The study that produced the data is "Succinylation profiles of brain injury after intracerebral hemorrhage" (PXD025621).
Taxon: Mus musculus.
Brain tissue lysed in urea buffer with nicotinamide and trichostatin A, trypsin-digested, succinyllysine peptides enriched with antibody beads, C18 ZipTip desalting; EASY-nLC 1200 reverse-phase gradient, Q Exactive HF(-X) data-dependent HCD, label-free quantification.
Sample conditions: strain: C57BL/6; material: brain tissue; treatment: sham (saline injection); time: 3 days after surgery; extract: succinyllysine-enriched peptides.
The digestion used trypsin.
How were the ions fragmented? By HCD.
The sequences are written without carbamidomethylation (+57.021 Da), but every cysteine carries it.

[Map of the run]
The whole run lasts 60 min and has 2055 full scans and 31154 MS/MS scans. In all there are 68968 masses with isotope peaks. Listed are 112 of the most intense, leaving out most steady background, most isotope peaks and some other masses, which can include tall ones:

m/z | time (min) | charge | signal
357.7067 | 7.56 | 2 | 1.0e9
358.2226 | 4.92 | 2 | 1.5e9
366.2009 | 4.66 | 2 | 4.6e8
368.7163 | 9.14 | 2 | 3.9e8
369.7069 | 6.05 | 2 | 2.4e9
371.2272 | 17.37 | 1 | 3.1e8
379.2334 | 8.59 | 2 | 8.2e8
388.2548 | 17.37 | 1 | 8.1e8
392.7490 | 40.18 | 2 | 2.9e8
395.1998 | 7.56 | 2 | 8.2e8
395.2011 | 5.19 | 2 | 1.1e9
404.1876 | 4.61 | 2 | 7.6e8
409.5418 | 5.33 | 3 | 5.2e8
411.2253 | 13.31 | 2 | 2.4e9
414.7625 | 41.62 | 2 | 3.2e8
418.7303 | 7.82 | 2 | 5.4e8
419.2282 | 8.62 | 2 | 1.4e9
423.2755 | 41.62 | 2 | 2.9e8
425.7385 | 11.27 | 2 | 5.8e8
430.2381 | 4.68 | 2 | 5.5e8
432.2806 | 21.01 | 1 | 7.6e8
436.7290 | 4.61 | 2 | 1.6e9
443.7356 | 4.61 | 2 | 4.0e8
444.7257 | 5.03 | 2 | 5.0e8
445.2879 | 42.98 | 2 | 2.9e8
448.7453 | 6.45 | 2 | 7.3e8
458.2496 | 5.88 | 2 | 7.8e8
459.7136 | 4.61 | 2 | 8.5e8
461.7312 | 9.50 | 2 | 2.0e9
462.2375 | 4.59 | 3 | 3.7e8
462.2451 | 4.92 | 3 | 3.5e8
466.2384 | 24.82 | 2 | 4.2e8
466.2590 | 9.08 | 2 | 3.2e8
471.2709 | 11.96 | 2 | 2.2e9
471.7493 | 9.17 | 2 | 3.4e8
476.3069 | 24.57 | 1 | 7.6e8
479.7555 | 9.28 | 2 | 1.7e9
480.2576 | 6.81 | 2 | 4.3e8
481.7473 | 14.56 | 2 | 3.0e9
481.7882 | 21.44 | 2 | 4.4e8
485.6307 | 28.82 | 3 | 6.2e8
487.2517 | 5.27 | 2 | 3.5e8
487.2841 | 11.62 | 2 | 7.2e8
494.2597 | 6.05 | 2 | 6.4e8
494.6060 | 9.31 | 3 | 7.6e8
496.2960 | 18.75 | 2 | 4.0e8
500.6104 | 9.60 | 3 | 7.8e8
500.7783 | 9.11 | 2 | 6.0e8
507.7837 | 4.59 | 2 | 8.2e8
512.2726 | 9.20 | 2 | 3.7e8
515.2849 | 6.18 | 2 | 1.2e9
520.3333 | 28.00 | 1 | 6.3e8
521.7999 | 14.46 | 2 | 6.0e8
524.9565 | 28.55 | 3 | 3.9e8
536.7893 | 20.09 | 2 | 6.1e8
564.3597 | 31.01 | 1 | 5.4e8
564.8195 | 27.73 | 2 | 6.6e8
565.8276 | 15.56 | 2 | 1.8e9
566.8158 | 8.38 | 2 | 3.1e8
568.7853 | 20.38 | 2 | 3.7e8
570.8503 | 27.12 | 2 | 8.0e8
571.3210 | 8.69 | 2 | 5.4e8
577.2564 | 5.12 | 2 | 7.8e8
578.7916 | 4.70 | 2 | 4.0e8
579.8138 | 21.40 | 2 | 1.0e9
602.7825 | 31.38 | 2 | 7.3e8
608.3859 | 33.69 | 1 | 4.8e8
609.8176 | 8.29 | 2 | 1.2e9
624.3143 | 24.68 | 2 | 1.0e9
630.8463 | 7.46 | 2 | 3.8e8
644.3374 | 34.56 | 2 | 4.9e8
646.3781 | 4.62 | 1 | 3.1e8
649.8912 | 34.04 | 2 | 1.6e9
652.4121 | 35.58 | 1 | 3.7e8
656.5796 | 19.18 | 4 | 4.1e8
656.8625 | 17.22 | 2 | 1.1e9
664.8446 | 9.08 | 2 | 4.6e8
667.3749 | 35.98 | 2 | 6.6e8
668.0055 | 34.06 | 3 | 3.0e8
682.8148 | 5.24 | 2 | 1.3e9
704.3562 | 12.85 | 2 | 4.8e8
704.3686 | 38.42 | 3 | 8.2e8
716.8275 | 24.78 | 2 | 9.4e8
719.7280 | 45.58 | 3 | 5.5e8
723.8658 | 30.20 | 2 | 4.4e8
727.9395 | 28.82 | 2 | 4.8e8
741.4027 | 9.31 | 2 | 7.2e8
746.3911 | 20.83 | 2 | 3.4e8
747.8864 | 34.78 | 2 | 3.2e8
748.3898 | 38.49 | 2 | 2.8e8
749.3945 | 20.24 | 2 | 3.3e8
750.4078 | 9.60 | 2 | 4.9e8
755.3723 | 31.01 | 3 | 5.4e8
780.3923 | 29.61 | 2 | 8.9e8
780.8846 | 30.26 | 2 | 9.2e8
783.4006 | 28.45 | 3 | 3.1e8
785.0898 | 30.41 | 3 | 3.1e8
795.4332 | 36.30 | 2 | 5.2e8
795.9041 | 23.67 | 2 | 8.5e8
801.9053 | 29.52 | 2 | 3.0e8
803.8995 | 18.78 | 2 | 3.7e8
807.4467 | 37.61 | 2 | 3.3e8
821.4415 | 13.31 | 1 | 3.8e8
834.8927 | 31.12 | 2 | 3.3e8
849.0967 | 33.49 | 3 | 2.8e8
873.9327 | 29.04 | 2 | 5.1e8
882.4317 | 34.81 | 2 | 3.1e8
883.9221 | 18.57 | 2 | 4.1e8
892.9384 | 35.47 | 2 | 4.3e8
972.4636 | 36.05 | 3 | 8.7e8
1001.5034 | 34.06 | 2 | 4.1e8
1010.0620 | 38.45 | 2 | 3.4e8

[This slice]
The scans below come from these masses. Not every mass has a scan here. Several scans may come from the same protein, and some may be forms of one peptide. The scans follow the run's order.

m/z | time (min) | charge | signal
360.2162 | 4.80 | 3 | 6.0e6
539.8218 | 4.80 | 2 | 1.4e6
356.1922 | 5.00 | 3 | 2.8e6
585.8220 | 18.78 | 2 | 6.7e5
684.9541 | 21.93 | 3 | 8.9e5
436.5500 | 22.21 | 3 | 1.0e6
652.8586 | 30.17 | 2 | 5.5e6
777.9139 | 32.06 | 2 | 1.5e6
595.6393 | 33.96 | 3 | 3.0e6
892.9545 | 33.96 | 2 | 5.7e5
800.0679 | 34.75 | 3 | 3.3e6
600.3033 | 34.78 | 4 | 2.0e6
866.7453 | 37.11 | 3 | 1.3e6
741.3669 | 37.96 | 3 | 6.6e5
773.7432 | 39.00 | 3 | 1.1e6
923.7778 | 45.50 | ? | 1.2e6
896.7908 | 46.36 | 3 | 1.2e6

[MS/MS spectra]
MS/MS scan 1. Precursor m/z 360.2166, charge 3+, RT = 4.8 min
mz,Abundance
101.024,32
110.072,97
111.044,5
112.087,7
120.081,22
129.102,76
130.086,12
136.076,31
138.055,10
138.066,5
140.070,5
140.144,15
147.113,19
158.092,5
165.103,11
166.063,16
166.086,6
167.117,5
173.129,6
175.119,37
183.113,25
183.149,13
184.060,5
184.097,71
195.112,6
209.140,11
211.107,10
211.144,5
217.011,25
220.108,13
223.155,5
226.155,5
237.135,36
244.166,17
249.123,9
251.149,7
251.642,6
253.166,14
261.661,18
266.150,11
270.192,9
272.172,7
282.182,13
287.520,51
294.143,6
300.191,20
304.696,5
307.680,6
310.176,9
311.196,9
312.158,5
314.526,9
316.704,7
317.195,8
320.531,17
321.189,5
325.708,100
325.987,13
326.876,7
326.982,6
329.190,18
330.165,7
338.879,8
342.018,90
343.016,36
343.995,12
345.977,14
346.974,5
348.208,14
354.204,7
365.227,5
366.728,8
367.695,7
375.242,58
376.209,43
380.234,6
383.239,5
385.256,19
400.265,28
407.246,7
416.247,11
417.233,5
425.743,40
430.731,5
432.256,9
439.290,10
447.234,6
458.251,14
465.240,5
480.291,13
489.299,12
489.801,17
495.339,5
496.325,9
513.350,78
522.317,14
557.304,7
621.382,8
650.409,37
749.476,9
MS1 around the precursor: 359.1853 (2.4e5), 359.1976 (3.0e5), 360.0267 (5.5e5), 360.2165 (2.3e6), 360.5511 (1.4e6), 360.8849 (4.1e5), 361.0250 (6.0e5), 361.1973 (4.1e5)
Annotation: {"147.11": "y1 +K", "244.17": "y2 +P", "400.27": "y3 +R", "513.35": "y4 +I", "650.41": "y5 +H", "325.71": "y5++", "749.48": "y6 +V", "375.24": "y6++", "489.30": "y7++ +K(succ)", "330.17": "b2 +TK(succ)", "129.10": "y1-H2O", "130.09": "y1-NH3", "226.16": "y2-H2O", "383.24": "y3-NH3", "495.34": "y4-H2O", "496.33": "y4-NH3", "317.20": "y5-NH3++", "366.73": "y6-NH3++", "312.16": "b2-H2O", "458.25": "b7-NH3++", "110.07": "Imm-H", "112.09": "Imm-R-NH3"}
Candidate: TK(succ)VHIRPK (prob. 0.99)

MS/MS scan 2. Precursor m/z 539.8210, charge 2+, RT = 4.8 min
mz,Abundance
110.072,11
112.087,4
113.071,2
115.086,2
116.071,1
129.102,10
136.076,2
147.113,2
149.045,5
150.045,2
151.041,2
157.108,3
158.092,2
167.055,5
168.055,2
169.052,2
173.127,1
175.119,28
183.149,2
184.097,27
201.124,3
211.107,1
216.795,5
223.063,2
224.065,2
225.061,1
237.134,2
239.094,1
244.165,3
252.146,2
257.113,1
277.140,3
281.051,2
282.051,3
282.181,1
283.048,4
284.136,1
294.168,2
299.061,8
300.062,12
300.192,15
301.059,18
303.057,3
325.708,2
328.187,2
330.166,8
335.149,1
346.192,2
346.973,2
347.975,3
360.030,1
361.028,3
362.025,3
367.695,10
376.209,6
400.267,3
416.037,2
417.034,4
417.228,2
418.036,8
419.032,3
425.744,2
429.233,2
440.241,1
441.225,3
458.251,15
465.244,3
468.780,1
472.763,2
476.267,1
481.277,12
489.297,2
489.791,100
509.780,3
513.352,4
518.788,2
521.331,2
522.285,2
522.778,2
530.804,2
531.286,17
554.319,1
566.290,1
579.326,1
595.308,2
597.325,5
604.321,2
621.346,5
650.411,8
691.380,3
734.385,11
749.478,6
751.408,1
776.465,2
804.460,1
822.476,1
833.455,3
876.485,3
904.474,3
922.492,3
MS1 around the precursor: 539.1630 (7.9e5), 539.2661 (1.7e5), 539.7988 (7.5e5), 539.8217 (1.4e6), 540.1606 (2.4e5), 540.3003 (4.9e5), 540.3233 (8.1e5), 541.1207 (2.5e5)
Same neutral mass as scan 1, at another charge and at about the same time. The peaks in common include that scan's y1, y2, y3, y4, y5, y5++, y6 and y7++.
Annotation: {"147.11": "y1 +K", "244.17": "y2 +P", "400.27": "y3 +R", "513.35": "y4 +I", "650.41": "y5 +H", "325.71": "y5++", "749.48": "y6 +V", "489.30": "y7++ +K(succ)", "330.17": "b2 +TK(succ)", "429.23": "b3 +V", "566.29": "b4 +H", "129.10": "y1-H2O", "458.25": "b7-NH3++", "110.07": "Imm-H", "112.09": "Imm-R-NH3"}
Candidate: TK(succ)VHIRPK (prob. 0.90)

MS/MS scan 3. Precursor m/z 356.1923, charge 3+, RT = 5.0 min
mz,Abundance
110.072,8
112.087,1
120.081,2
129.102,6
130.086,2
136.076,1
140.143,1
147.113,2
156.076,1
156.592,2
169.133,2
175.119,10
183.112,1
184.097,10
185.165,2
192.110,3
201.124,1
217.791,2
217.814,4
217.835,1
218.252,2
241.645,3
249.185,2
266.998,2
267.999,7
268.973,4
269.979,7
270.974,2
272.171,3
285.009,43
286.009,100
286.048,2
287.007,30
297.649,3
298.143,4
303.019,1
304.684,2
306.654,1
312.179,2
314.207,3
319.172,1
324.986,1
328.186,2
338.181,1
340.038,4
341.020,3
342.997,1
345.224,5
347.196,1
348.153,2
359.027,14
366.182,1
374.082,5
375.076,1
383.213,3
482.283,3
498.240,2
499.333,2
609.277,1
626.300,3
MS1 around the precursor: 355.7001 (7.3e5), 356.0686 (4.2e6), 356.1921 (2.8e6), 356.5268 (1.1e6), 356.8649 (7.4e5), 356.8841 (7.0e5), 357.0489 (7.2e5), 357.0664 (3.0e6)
Annotation: {"175.12": "y1 +R", "312.18": "y2 +H", "156.59": "y2++", "383.21": "y3 +A", "192.11": "y3++", "498.24": "y4 +D", "626.30": "y5 +Q", "328.19": "b2 +VK(succ)", "366.18": "y3-NH3", "609.28": "y5-NH3", "110.07": "Imm-H", "112.09": "Imm-R-NH3"}
Candidate: VK(succ)IQDAHR (prob. 0.90)

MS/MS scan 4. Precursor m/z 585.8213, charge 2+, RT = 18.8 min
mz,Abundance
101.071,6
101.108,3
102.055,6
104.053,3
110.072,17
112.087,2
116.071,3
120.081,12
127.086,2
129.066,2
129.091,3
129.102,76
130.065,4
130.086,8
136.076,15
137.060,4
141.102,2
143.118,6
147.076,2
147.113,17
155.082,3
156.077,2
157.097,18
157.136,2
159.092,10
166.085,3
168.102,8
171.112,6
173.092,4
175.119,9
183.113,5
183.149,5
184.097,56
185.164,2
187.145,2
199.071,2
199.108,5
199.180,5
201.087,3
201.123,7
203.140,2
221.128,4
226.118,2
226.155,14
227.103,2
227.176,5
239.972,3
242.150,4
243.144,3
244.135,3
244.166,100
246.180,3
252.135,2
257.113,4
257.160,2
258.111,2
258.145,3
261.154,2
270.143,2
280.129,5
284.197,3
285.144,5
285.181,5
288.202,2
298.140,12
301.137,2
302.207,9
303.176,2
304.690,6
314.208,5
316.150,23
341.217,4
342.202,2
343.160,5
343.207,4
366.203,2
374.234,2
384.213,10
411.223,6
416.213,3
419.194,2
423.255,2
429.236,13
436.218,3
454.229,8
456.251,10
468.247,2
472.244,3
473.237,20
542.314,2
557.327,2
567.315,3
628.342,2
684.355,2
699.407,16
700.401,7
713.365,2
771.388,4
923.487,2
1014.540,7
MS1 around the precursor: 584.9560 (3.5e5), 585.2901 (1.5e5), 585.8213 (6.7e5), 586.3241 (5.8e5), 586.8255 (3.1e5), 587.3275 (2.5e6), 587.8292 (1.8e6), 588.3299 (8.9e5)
Annotation: {"147.11": "y1 +K", "244.17": "y2 +P", "416.21": "y4 +GD", "473.24": "y5 +G", "699.41": "y7 +IL", "1014.54": "y9 +SK(succ)", "157.10": "b2 +GV", "472.24": "b4 +SK(succ)", "130.09": "y1-NH3", "226.16": "y2-H2O", "226.12": "b3-H2O", "454.23": "b4-H2O", "567.32": "b5-H2O", "129.10": "a2", "284.20": "internal ILG", "341.22": "internal ILGG", "343.16": "internal LGGD", "411.22": "internal SK(succ)I-H2O", "429.24": "internal SK(succ)I", "101.11": "Imm-K"}
Candidate: GVSK(succ)ILGGDPK (prob. 0.99)

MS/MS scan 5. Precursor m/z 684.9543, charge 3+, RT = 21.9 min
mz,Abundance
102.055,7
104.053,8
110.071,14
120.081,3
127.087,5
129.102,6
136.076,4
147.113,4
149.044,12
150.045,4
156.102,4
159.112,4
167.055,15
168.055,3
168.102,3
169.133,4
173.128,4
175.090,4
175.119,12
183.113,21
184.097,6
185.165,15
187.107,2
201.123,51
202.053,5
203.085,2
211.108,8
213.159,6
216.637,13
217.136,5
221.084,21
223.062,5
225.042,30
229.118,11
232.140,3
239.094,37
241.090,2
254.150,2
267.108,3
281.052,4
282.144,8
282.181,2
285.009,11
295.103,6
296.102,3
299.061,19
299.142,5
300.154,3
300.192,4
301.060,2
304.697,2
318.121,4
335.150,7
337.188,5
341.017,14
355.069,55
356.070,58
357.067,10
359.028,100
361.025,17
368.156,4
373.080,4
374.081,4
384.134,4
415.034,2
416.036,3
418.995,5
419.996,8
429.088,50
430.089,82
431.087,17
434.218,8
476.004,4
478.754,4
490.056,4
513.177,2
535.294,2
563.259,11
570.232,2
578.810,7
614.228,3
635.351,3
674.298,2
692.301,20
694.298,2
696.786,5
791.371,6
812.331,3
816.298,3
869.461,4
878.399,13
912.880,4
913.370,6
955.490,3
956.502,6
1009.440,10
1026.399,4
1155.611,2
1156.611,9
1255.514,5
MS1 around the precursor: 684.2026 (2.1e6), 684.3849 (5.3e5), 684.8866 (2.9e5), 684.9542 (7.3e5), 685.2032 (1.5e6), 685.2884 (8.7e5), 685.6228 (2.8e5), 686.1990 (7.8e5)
Annotation: none made
Candidate: unassigned

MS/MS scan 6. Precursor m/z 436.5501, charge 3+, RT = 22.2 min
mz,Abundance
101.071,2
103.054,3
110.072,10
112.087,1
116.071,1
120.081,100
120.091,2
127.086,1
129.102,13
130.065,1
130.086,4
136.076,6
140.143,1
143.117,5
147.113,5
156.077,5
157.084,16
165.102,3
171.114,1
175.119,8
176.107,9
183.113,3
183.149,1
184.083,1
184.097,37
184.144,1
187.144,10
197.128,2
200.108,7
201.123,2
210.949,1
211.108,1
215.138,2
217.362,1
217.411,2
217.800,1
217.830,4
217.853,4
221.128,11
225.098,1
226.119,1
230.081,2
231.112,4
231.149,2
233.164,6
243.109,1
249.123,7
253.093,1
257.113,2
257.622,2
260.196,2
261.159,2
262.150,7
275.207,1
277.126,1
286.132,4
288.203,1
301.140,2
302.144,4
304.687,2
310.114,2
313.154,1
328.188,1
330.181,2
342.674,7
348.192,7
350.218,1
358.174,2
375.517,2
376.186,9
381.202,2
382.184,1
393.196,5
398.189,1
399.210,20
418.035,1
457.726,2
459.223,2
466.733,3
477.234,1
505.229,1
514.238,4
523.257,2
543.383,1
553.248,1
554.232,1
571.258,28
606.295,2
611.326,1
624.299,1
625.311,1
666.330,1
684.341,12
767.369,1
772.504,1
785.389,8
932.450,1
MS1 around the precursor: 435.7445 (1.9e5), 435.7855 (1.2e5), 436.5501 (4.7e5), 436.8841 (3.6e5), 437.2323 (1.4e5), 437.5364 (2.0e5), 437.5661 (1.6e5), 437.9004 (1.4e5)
Annotation: {"175.12": "y1 +R", "262.15": "y2 +S", "399.21": "y3 +H", "200.11": "y3++", "514.24": "y4 +D", "257.62": "y4++", "571.26": "y5 +G", "286.13": "y5++", "684.34": "y6 +I", "342.67": "y6++", "785.39": "y7 +T", "393.20": "y7++", "932.45": "y8 +F", "466.73": "y8++", "376.19": "b2 +FK(succ)", "523.26": "b3 +F", "624.30": "b4 +T", "381.20": "y3-H2O", "382.18": "y3-NH3", "553.25": "y5-H2O", "554.23": "y5-NH3", "277.13": "y5-H2O++", "666.33": "y6-H2O", "457.73": "y8-H2O++", "358.17": "b2-H2O", "606.30": "b4-H2O", "348.19": "a2", "143.12": "internal IG-CO", "171.11": "internal IG", "187.14": "internal TI-CO", "197.13": "internal TI-H2O", "215.14": "internal TI", "221.13": "internal FT-CO", "225.10": "internal HS", "231.11": "internal FT-H2O", "249.12": "internal FT", "253.09": "internal DH", "310.11": "internal GDH", "459.22": "internal K(succ)FT-H2O", "477.23": "internal K(succ)FT", "110.07": "Imm-H", "112.09": "Imm-R-NH3", "120.08": "Imm-F"}
Candidate: FK(succ)FTIGDHSR (prob. 0.99)

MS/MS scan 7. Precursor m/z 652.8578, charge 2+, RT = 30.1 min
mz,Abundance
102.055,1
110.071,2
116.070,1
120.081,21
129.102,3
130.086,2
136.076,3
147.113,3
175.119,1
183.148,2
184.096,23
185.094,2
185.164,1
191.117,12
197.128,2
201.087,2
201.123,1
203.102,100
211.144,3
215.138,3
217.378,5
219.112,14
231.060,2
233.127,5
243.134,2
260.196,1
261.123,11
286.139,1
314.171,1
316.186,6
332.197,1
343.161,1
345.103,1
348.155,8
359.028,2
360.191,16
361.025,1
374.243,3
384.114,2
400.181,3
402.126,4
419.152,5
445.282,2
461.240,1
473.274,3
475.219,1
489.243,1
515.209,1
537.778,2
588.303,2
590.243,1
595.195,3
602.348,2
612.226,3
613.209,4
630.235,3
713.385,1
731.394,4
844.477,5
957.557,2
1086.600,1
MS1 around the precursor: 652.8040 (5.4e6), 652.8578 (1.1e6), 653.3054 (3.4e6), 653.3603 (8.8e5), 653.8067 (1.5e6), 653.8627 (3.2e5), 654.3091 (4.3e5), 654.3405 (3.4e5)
Annotation: {"147.11": "y1 +K", "260.20": "y2 +L", "374.24": "y3 +N", "602.35": "y4 +K(succ)", "731.39": "y5 +E", "844.48": "y6 +I", "957.56": "y7 +I", "1086.60": "y8 +E", "219.11": "b2 +FA", "348.16": "b3 +E", "461.24": "b4 +I", "129.10": "y1-H2O", "130.09": "y1-NH3", "713.39": "y5-H2O", "191.12": "a2", "314.17": "internal AEI", "102.06": "Imm-E", "120.08": "Imm-F"}
Candidate: FAEIIEK(succ)NLK (prob. 0.99)

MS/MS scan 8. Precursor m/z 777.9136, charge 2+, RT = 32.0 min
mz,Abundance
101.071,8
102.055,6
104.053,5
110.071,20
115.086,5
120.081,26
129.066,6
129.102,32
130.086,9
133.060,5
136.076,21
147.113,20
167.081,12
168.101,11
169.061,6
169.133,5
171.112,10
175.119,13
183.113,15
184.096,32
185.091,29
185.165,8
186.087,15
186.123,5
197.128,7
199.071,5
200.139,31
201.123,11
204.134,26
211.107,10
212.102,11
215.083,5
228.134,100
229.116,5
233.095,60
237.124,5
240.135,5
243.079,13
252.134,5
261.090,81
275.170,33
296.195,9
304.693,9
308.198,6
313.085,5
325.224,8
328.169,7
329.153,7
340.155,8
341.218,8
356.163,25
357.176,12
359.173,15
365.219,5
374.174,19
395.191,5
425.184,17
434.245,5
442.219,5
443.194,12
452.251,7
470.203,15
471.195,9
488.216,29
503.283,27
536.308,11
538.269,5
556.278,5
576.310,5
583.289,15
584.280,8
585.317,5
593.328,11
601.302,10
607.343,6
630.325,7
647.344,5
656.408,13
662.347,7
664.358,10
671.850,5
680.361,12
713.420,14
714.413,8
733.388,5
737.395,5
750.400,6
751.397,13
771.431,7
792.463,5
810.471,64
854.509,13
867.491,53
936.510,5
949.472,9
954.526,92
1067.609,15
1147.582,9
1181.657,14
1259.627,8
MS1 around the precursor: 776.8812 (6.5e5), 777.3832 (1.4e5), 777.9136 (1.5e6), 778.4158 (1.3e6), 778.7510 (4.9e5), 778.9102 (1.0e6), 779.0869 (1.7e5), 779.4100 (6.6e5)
Annotation: {"147.11": "y1 +K", "204.13": "y2 +G", "275.17": "y3 +A", "503.28": "y4 +K(succ)", "713.42": "y6 +PL", "810.47": "y7 +P", "867.49": "y8 +G", "434.25": "y8++", "954.53": "y9 +S", "1067.61": "y10 +I", "1181.66": "y11 +N", "261.09": "b2 +EM", "374.17": "b3 +L", "488.22": "b4 +N", "601.30": "b5 +I", "129.10": "y1-H2O", "130.09": "y1-NH3", "186.12": "y2-H2O", "936.51": "y9-H2O", "243.08": "b2-H2O", "356.16": "b3-H2O", "470.20": "b4-H2O", "471.20": "b4-NH3", "583.29": "b5-H2O", "584.28": "b5-NH3", "102.06": "a1", "233.10": "a2", "101.07": "internal AG-CO", "129.07": "internal AG", "183.11": "internal IS-H2O", "200.14": "internal LN-CO", "201.12": "internal IS", "228.13": "internal LN", "252.13": "internal GPP", "308.20": "internal PPL", "341.22": "internal LNI", "357.18": "internal K(succ)AG", "359.17": "internal MLN", "365.22": "internal GPPL", "536.31": "internal PPLK(succ)", "607.34": "internal PPLK(succ)A", "104.05": "Imm-M"}
Candidate: EMLNISGPPLK(succ)AGK (prob. 0.99)

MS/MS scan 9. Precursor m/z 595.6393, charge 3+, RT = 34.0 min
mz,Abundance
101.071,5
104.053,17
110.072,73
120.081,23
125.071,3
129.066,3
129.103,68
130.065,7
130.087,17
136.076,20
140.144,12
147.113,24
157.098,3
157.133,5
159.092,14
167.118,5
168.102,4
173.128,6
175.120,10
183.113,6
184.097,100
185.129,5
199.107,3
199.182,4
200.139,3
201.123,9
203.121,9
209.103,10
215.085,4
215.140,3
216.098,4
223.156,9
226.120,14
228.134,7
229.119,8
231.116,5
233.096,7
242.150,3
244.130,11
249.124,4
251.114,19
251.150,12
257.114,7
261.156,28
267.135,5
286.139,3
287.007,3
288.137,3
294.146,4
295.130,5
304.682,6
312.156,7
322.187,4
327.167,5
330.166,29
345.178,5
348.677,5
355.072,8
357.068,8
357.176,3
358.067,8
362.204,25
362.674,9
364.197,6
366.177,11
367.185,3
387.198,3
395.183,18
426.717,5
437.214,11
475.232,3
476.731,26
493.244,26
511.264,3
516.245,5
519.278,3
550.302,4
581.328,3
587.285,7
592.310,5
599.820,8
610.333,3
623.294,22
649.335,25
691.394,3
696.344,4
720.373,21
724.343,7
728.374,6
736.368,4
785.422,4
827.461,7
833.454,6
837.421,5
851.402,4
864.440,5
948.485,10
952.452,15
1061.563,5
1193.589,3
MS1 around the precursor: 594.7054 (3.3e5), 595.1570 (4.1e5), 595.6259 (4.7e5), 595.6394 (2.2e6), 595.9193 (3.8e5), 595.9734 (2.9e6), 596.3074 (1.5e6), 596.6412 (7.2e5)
Annotation: {"147.11": "y1 +K", "261.16": "y2 +N", "362.20": "y3 +T", "493.24": "y4 +M", "592.31": "y5 +V", "649.34": "y6 +G", "720.37": "y7 +A", "833.45": "y8 +I", "948.49": "y9 +D", "1061.56": "y10 +L", "599.82": "y11++ +H", "728.37": "y13++ +WA", "330.17": "b2 +TK(succ)", "516.25": "b3 +W", "587.29": "b4 +A", "294.15": "b4++", "724.34": "b5 +H", "362.67": "b5++", "837.42": "b6 +L", "952.45": "b7 +D", "476.73": "b7++", "1193.59": "b10 +IAG", "129.10": "y1-H2O", "130.09": "y1-NH3", "244.13": "y2-NH3", "345.18": "y3-NH3", "475.23": "y4-H2O", "312.16": "b2-H2O", "696.34": "a5", "101.07": "internal AG-CO", "129.07": "internal AG", "157.10": "internal GV", "157.13": "internal IA-CO", "185.13": "internal IA", "201.12": "internal LD-CO", "203.12": "internal VM-CO", "209.10": "internal AH", "215.09": "internal MT-H2O", "216.10": "internal TN", "223.16": "internal HL-CO", "228.13": "internal AGV", "229.12": "internal LD", "231.12": "internal VM", "233.10": "internal MT", "242.15": "internal IAG", "251.15": "internal HL", "288.14": "internal GVM", "322.19": "internal AHL", "357.18": "internal DIAG", "366.18": "internal HLD", "395.18": "internal WAH", "437.21": "internal AHLD", "623.29": "internal K(succ)WAH", "104.05": "Imm-M", "110.07": "Imm-H", "159.09": "Imm-W"}
Candidate: TK(succ)WAHLDIAGVMTNK (prob. 0.90)

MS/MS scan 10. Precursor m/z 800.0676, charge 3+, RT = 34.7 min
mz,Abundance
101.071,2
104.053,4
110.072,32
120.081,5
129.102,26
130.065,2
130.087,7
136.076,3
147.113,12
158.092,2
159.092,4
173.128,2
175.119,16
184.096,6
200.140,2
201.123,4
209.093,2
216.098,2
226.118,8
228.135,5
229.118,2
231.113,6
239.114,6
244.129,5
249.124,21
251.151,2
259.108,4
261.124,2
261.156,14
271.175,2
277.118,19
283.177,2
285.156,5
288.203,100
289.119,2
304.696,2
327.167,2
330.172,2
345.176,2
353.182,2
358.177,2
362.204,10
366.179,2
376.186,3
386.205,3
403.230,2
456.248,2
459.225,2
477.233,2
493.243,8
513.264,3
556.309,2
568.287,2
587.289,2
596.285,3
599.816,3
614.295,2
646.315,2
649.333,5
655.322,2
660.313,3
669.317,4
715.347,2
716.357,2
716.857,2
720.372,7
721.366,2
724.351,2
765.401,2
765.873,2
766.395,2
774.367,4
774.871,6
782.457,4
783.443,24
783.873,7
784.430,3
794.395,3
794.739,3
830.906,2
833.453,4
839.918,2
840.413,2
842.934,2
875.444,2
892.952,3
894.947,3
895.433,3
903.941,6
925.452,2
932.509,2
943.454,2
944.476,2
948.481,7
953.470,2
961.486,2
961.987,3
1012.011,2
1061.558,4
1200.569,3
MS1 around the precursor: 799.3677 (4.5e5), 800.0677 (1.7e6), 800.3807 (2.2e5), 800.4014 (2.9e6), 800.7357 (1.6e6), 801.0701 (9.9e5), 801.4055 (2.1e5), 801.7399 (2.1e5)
Compared with scan 9, this peptide measures about 613.28 Da heavier. Shared peaks include scan 9's y3, y4, y6, y7, y8, y9, y10 and y11++. Moved by the same mass, divided by the ion's charge: scan 9's b2 to 943.45 (b7 here), b4 to 1200.57 (b9 here), b5++ to 669.32 (b10++ here).
Annotation: {"147.11": "y1 +K", "261.16": "y2 +N", "362.20": "y3 +T", "493.24": "y4 +M", "649.33": "y6 +GV", "720.37": "y7 +A", "833.45": "y8 +I", "948.48": "y9 +D", "1061.56": "y10 +L", "599.82": "y11++ +H", "892.95": "y15++", "961.49": "y16++ +H", "1012.01": "y17++ +T", "277.12": "b2 +EF", "376.19": "b3 +V", "477.23": "b4 +T", "614.30": "b5 +H", "715.35": "b6 +T", "358.18": "b6++", "943.45": "b7 +K(succ)", "1200.57": "b9 +WA", "669.32": "b10++ +H", "839.92": "b13++ +LDI", "875.44": "b14++ +A", "903.94": "b15++ +G", "953.47": "b16++ +V", "129.10": "y1-H2O", "130.09": "y1-NH3", "244.13": "y2-NH3", "345.18": "y3-NH3", "259.11": "b2-H2O", "459.23": "b4-H2O", "596.29": "b5-H2O", "925.45": "b7-H2O", "660.31": "b10-H2O++", "716.86": "b11-H2O++", "774.37": "b12-H2O++", "774.87": "b12-NH3++", "830.91": "b13-H2O++", "894.95": "b15-H2O++", "895.43": "b15-NH3++", "944.48": "b16-H2O++", "249.12": "a2", "794.40": "prec-NH3+++", "173.13": "internal VT-CO", "201.12": "internal VT", "216.10": "internal TN", "228.14": "internal AGV", "229.12": "internal LD", "239.11": "internal TH", "251.15": "internal HL", "366.18": "internal HLD", "104.05": "Imm-M", "110.07": "Imm-H", "120.08": "Imm-F", "159.09": "Imm-W", "840.41": "b13++ 13C", "961.99": "y16++ 13C"}
Candidate: EFVTHTK(succ)WAHLDIAGVMTNK (prob. 0.99)

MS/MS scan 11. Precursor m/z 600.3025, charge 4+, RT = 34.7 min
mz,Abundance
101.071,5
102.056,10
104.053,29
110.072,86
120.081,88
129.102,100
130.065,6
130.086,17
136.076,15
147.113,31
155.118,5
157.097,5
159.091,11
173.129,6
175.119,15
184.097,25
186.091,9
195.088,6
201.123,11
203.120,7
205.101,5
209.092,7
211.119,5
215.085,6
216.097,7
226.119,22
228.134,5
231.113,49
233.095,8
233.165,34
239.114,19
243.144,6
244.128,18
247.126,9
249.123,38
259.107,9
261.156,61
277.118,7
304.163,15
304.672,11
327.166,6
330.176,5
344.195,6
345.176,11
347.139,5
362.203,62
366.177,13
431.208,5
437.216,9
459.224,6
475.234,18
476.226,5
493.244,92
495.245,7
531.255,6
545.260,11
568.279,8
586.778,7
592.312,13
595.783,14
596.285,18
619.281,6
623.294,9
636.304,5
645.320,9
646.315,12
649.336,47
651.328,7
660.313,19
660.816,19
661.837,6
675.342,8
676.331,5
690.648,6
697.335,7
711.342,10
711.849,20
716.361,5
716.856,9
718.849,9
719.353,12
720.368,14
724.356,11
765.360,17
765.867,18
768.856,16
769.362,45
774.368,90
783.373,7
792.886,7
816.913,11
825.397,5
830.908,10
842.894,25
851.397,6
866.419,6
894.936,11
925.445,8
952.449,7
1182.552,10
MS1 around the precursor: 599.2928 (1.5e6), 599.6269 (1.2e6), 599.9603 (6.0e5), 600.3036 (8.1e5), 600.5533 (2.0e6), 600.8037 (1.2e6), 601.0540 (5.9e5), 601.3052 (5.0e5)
Same neutral mass as scan 10, in a different charge state and at about the same time. Shared peaks include scan 10's b2, y1, y2, y3, y4, y6 and y7.
Annotation: {"147.11": "y1 +K", "261.16": "y2 +N", "362.20": "y3 +T", "493.24": "y4 +M", "247.13": "y4++", "592.31": "y5 +V", "649.34": "y6 +G", "720.37": "y7 +A", "277.12": "b2 +EF", "783.37": "b12++", "129.10": "y1-H2O", "130.09": "y1-NH3", "243.14": "y2-H2O", "244.13": "y2-NH3", "344.20": "y3-H2O", "345.18": "y3-NH3", "475.23": "y4-H2O", "259.11": "b2-H2O", "459.22": "b4-H2O", "596.29": "b5-H2O", "697.34": "b6-H2O", "925.45": "b7-H2O", "1182.55": "b9-H2O", "660.31": "b10-H2O++", "716.86": "b11-H2O++", "774.37": "b12-H2O++", "830.91": "b13-H2O++", "894.94": "b15-H2O++", "102.06": "a1", "249.12": "a2", "157.10": "internal GV", "173.13": "internal VT-CO", "201.12": "internal VT", "205.10": "internal MT-CO", "211.12": "internal TH-CO", "215.09": "internal MT-H2O", "216.10": "internal TN", "228.13": "internal AGV", "233.10": "internal MT", "239.11": "internal TH", "347.14": "internal MTN", "366.18": "internal HLD", "437.22": "internal AHLD", "623.29": "internal K(succ)WAH", "104.05": "Imm-M", "110.07": "Imm-H", "120.08": "Imm-F", "159.09": "Imm-W", "660.82": "b10-H2O++ 13C"}
Candidate: EFVTHTK(succ)WAHLDIAGVMTNK (prob. 0.90)

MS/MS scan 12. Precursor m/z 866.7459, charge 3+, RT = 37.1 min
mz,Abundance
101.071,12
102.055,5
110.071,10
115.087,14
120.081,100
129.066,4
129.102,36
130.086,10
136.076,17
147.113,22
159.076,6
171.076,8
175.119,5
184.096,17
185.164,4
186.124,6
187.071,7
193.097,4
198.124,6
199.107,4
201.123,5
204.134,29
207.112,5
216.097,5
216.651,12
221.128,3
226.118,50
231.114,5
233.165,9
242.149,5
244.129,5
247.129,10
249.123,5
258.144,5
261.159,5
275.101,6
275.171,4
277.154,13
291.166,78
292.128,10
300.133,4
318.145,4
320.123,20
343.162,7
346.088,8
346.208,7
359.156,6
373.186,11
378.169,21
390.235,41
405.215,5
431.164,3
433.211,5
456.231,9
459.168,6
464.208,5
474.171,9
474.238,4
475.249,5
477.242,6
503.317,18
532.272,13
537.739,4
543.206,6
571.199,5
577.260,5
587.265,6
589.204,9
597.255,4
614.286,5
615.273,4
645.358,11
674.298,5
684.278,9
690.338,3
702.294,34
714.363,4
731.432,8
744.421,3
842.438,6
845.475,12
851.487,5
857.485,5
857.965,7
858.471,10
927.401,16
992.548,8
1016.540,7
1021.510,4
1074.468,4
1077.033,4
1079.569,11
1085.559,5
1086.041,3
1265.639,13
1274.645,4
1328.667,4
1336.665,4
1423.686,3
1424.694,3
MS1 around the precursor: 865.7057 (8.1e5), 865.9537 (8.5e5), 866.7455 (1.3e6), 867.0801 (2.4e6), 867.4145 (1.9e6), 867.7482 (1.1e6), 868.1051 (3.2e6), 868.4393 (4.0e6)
Annotation: {"147.11": "y1 +K", "204.13": "y2 +G", "291.17": "y3 +S", "390.24": "y4 +V", "503.32": "y5 +L", "731.43": "y6 +K(succ)", "845.48": "y7 +N", "992.55": "y8 +F", "1079.57": "y9 +S", "1265.64": "y11 +GE", "1336.67": "y12 +A", "1423.69": "y13 +S", "244.13": "b2 +DK", "359.16": "b3 +D", "589.20": "b5 +DD", "702.29": "b6 +L", "927.40": "b8 +PQ", "464.21": "b8++", "1074.47": "b9 +F", "537.74": "b9++", "129.10": "y1-H2O", "130.09": "y1-NH3", "186.12": "y2-H2O", "226.12": "b2-H2O", "171.08": "b3-H2O++", "571.20": "b5-H2O", "684.28": "b6-H2O", "674.30": "a6", "129.07": "internal AG", "159.08": "internal SA", "187.07": "internal GE", "216.10": "internal SAG", "221.13": "internal FT-CO", "231.11": "internal FT-H2O", "249.12": "internal FT", "343.16": "internal NK(succ)", "346.09": "internal DDD", "373.19": "internal PQF", "459.17": "internal DDDL", "577.26": "internal SFNK(succ)", "101.07": "Imm-Q", "102.06": "Imm-E", "120.08": "Imm-F", "1424.69": "y13 13C"}
Candidate: DKDDDLPQFTSAGESFNK(succ)LVSGK (prob. 0.99)

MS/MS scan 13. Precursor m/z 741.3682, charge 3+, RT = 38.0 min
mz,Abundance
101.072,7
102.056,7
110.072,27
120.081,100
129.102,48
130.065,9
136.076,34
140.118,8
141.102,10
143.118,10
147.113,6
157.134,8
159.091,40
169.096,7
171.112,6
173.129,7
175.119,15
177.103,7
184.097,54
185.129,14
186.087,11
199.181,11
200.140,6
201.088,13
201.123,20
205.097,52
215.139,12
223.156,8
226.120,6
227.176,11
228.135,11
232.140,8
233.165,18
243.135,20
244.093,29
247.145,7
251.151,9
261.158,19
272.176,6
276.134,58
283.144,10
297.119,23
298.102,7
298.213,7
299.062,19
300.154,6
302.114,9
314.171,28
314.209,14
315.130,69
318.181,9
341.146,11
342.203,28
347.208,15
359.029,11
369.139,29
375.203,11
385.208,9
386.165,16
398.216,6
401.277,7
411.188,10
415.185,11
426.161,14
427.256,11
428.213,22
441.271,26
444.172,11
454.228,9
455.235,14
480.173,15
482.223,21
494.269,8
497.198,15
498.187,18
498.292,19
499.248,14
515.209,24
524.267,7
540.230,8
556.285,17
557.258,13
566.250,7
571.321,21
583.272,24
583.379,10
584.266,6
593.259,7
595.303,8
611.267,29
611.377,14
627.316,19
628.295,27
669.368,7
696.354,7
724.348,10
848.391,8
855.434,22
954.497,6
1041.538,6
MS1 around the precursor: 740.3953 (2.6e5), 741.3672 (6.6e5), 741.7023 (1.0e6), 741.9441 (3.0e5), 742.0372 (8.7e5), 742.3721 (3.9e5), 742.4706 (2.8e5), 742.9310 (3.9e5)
Annotation: {"147.11": "y1 +K", "261.16": "y2 +N", "398.22": "y3 +H", "455.24": "y4 +G", "556.29": "y5 +T", "669.37": "y6 +I", "855.43": "y8 +GE", "954.50": "y9 +V", "1041.54": "y10 +S", "205.10": "b2 +FG", "276.13": "b3 +A", "375.20": "b4 +V", "129.10": "y1-H2O", "177.10": "a2", "347.21": "a4", "228.14": "internal GAV", "300.15": "internal GEI", "318.18": "internal AVF", "102.06": "Imm-E", "110.07": "Imm-H", "120.08": "Imm-F", "159.09": "Imm-W"}
Candidate: FGAVFLWDTGSSVGEITGHNK (prob. 0.99)

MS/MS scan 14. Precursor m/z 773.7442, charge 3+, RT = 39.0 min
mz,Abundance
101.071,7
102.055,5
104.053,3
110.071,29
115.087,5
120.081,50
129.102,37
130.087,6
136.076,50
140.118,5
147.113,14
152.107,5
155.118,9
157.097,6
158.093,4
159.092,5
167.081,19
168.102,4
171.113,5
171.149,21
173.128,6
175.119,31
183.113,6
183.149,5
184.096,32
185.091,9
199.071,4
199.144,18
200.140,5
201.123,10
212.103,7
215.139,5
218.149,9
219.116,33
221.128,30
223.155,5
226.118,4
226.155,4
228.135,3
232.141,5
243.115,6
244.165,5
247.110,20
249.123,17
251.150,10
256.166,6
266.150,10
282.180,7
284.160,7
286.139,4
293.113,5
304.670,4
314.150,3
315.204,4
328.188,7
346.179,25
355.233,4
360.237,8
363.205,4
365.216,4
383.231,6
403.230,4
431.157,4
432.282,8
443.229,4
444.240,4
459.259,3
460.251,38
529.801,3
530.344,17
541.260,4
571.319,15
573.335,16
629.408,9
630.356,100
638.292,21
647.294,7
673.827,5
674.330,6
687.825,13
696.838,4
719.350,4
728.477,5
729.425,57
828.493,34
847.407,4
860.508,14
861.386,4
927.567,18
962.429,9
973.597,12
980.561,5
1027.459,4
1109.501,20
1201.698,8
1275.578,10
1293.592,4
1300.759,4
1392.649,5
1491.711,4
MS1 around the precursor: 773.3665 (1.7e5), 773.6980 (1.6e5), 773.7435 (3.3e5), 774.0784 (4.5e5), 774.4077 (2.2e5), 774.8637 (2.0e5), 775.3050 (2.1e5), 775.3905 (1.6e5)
Annotation: {"175.12": "y1 +R", "403.23": "y2 +K(succ)", "460.25": "y3 +G", "573.34": "y4 +L", "630.36": "y5 +G", "729.43": "y6 +V", "365.22": "y6++", "828.49": "y7 +V", "927.57": "y8 +V", "249.12": "b2 +TF", "719.35": "b6", "847.41": "b7 +Q", "962.43": "b8 +D", "1109.50": "b9 +F", "1293.59": "b11 +PS", "647.29": "b11++", "1392.65": "b12 +V", "696.84": "b12++", "158.09": "y1-NH3", "443.23": "y3-NH3", "1275.58": "b11-H2O", "638.29": "b11-H2O++", "687.83": "b12-H2O++", "221.13": "a2", "129.10": "internal VG-CO", "157.10": "internal VG", "167.08": "internal PS-H2O", "171.11": "internal GL", "171.15": "internal VV-CO", "185.09": "internal PS", "199.14": "internal VV", "223.16": "internal LH-CO", "228.14": "internal GLG", "251.15": "internal LH", "256.17": "internal VVG", "266.15": "internal PSV-H2O", "284.16": "internal PSV", "286.14": "internal GK(succ)", "355.23": "internal VVVG", "383.23": "internal PSVV", "101.07": "Imm-Q", "110.07": "Imm-H", "120.08": "Imm-F", "136.08": "Imm-Y"}
Candidate: TFYGLHQDFPSVVVVGLGK(succ)R (prob. 0.99)

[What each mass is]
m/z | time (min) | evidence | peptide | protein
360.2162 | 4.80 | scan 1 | TK(succ)VHIRPK | Lap3
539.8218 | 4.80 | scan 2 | TK(succ)VHIRPK | Lap3
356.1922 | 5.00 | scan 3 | VK(succ)IQDAHR | Wdr1
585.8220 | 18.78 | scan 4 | GVSK(succ)ILGGDPK | Wdr1
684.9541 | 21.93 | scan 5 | no label | -
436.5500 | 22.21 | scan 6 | FK(succ)FTIGDHSR | Wdr1
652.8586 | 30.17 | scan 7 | FAEIIEK(succ)NLK | Lap3
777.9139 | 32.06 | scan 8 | EMLNISGPPLK(succ)AGK | Lap3
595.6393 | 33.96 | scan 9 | TK(succ)WAHLDIAGVMTNK | Lap3
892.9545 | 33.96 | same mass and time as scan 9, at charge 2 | TK(succ)WAHLDIAGVMTNK | Lap3
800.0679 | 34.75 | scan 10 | EFVTHTK(succ)WAHLDIAGVMTNK | Lap3
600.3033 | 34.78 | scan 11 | EFVTHTK(succ)WAHLDIAGVMTNK | Lap3
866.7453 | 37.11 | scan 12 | DKDDDLPQFTSAGESFNK(succ)LVSGK | Lap3
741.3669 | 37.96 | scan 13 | FGAVFLWDTGSSVGEITGHNK | Wdr1
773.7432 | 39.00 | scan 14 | TFYGLHQDFPSVVVVGLGK(succ)R | Lap3
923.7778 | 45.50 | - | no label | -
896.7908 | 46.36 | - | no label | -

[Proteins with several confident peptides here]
- Scans 1, 2, 7, 8, 9, 10, 11, 12 and 14: 7 peptides of Cytosol aminopeptidase (Lap3, Q9CPY7). These scans cover residues 44-66, 69-82, 85-104, 215-224, 230-237 and 470-489 of its 519 residues.
- Scans 3, 4, 6 and 13: 4 peptides of WD repeat-containing protein 1 (Wdr1, O88342). These scans cover residues 18-28, 127-147, 181-190 and 568-575 of its 606 residues.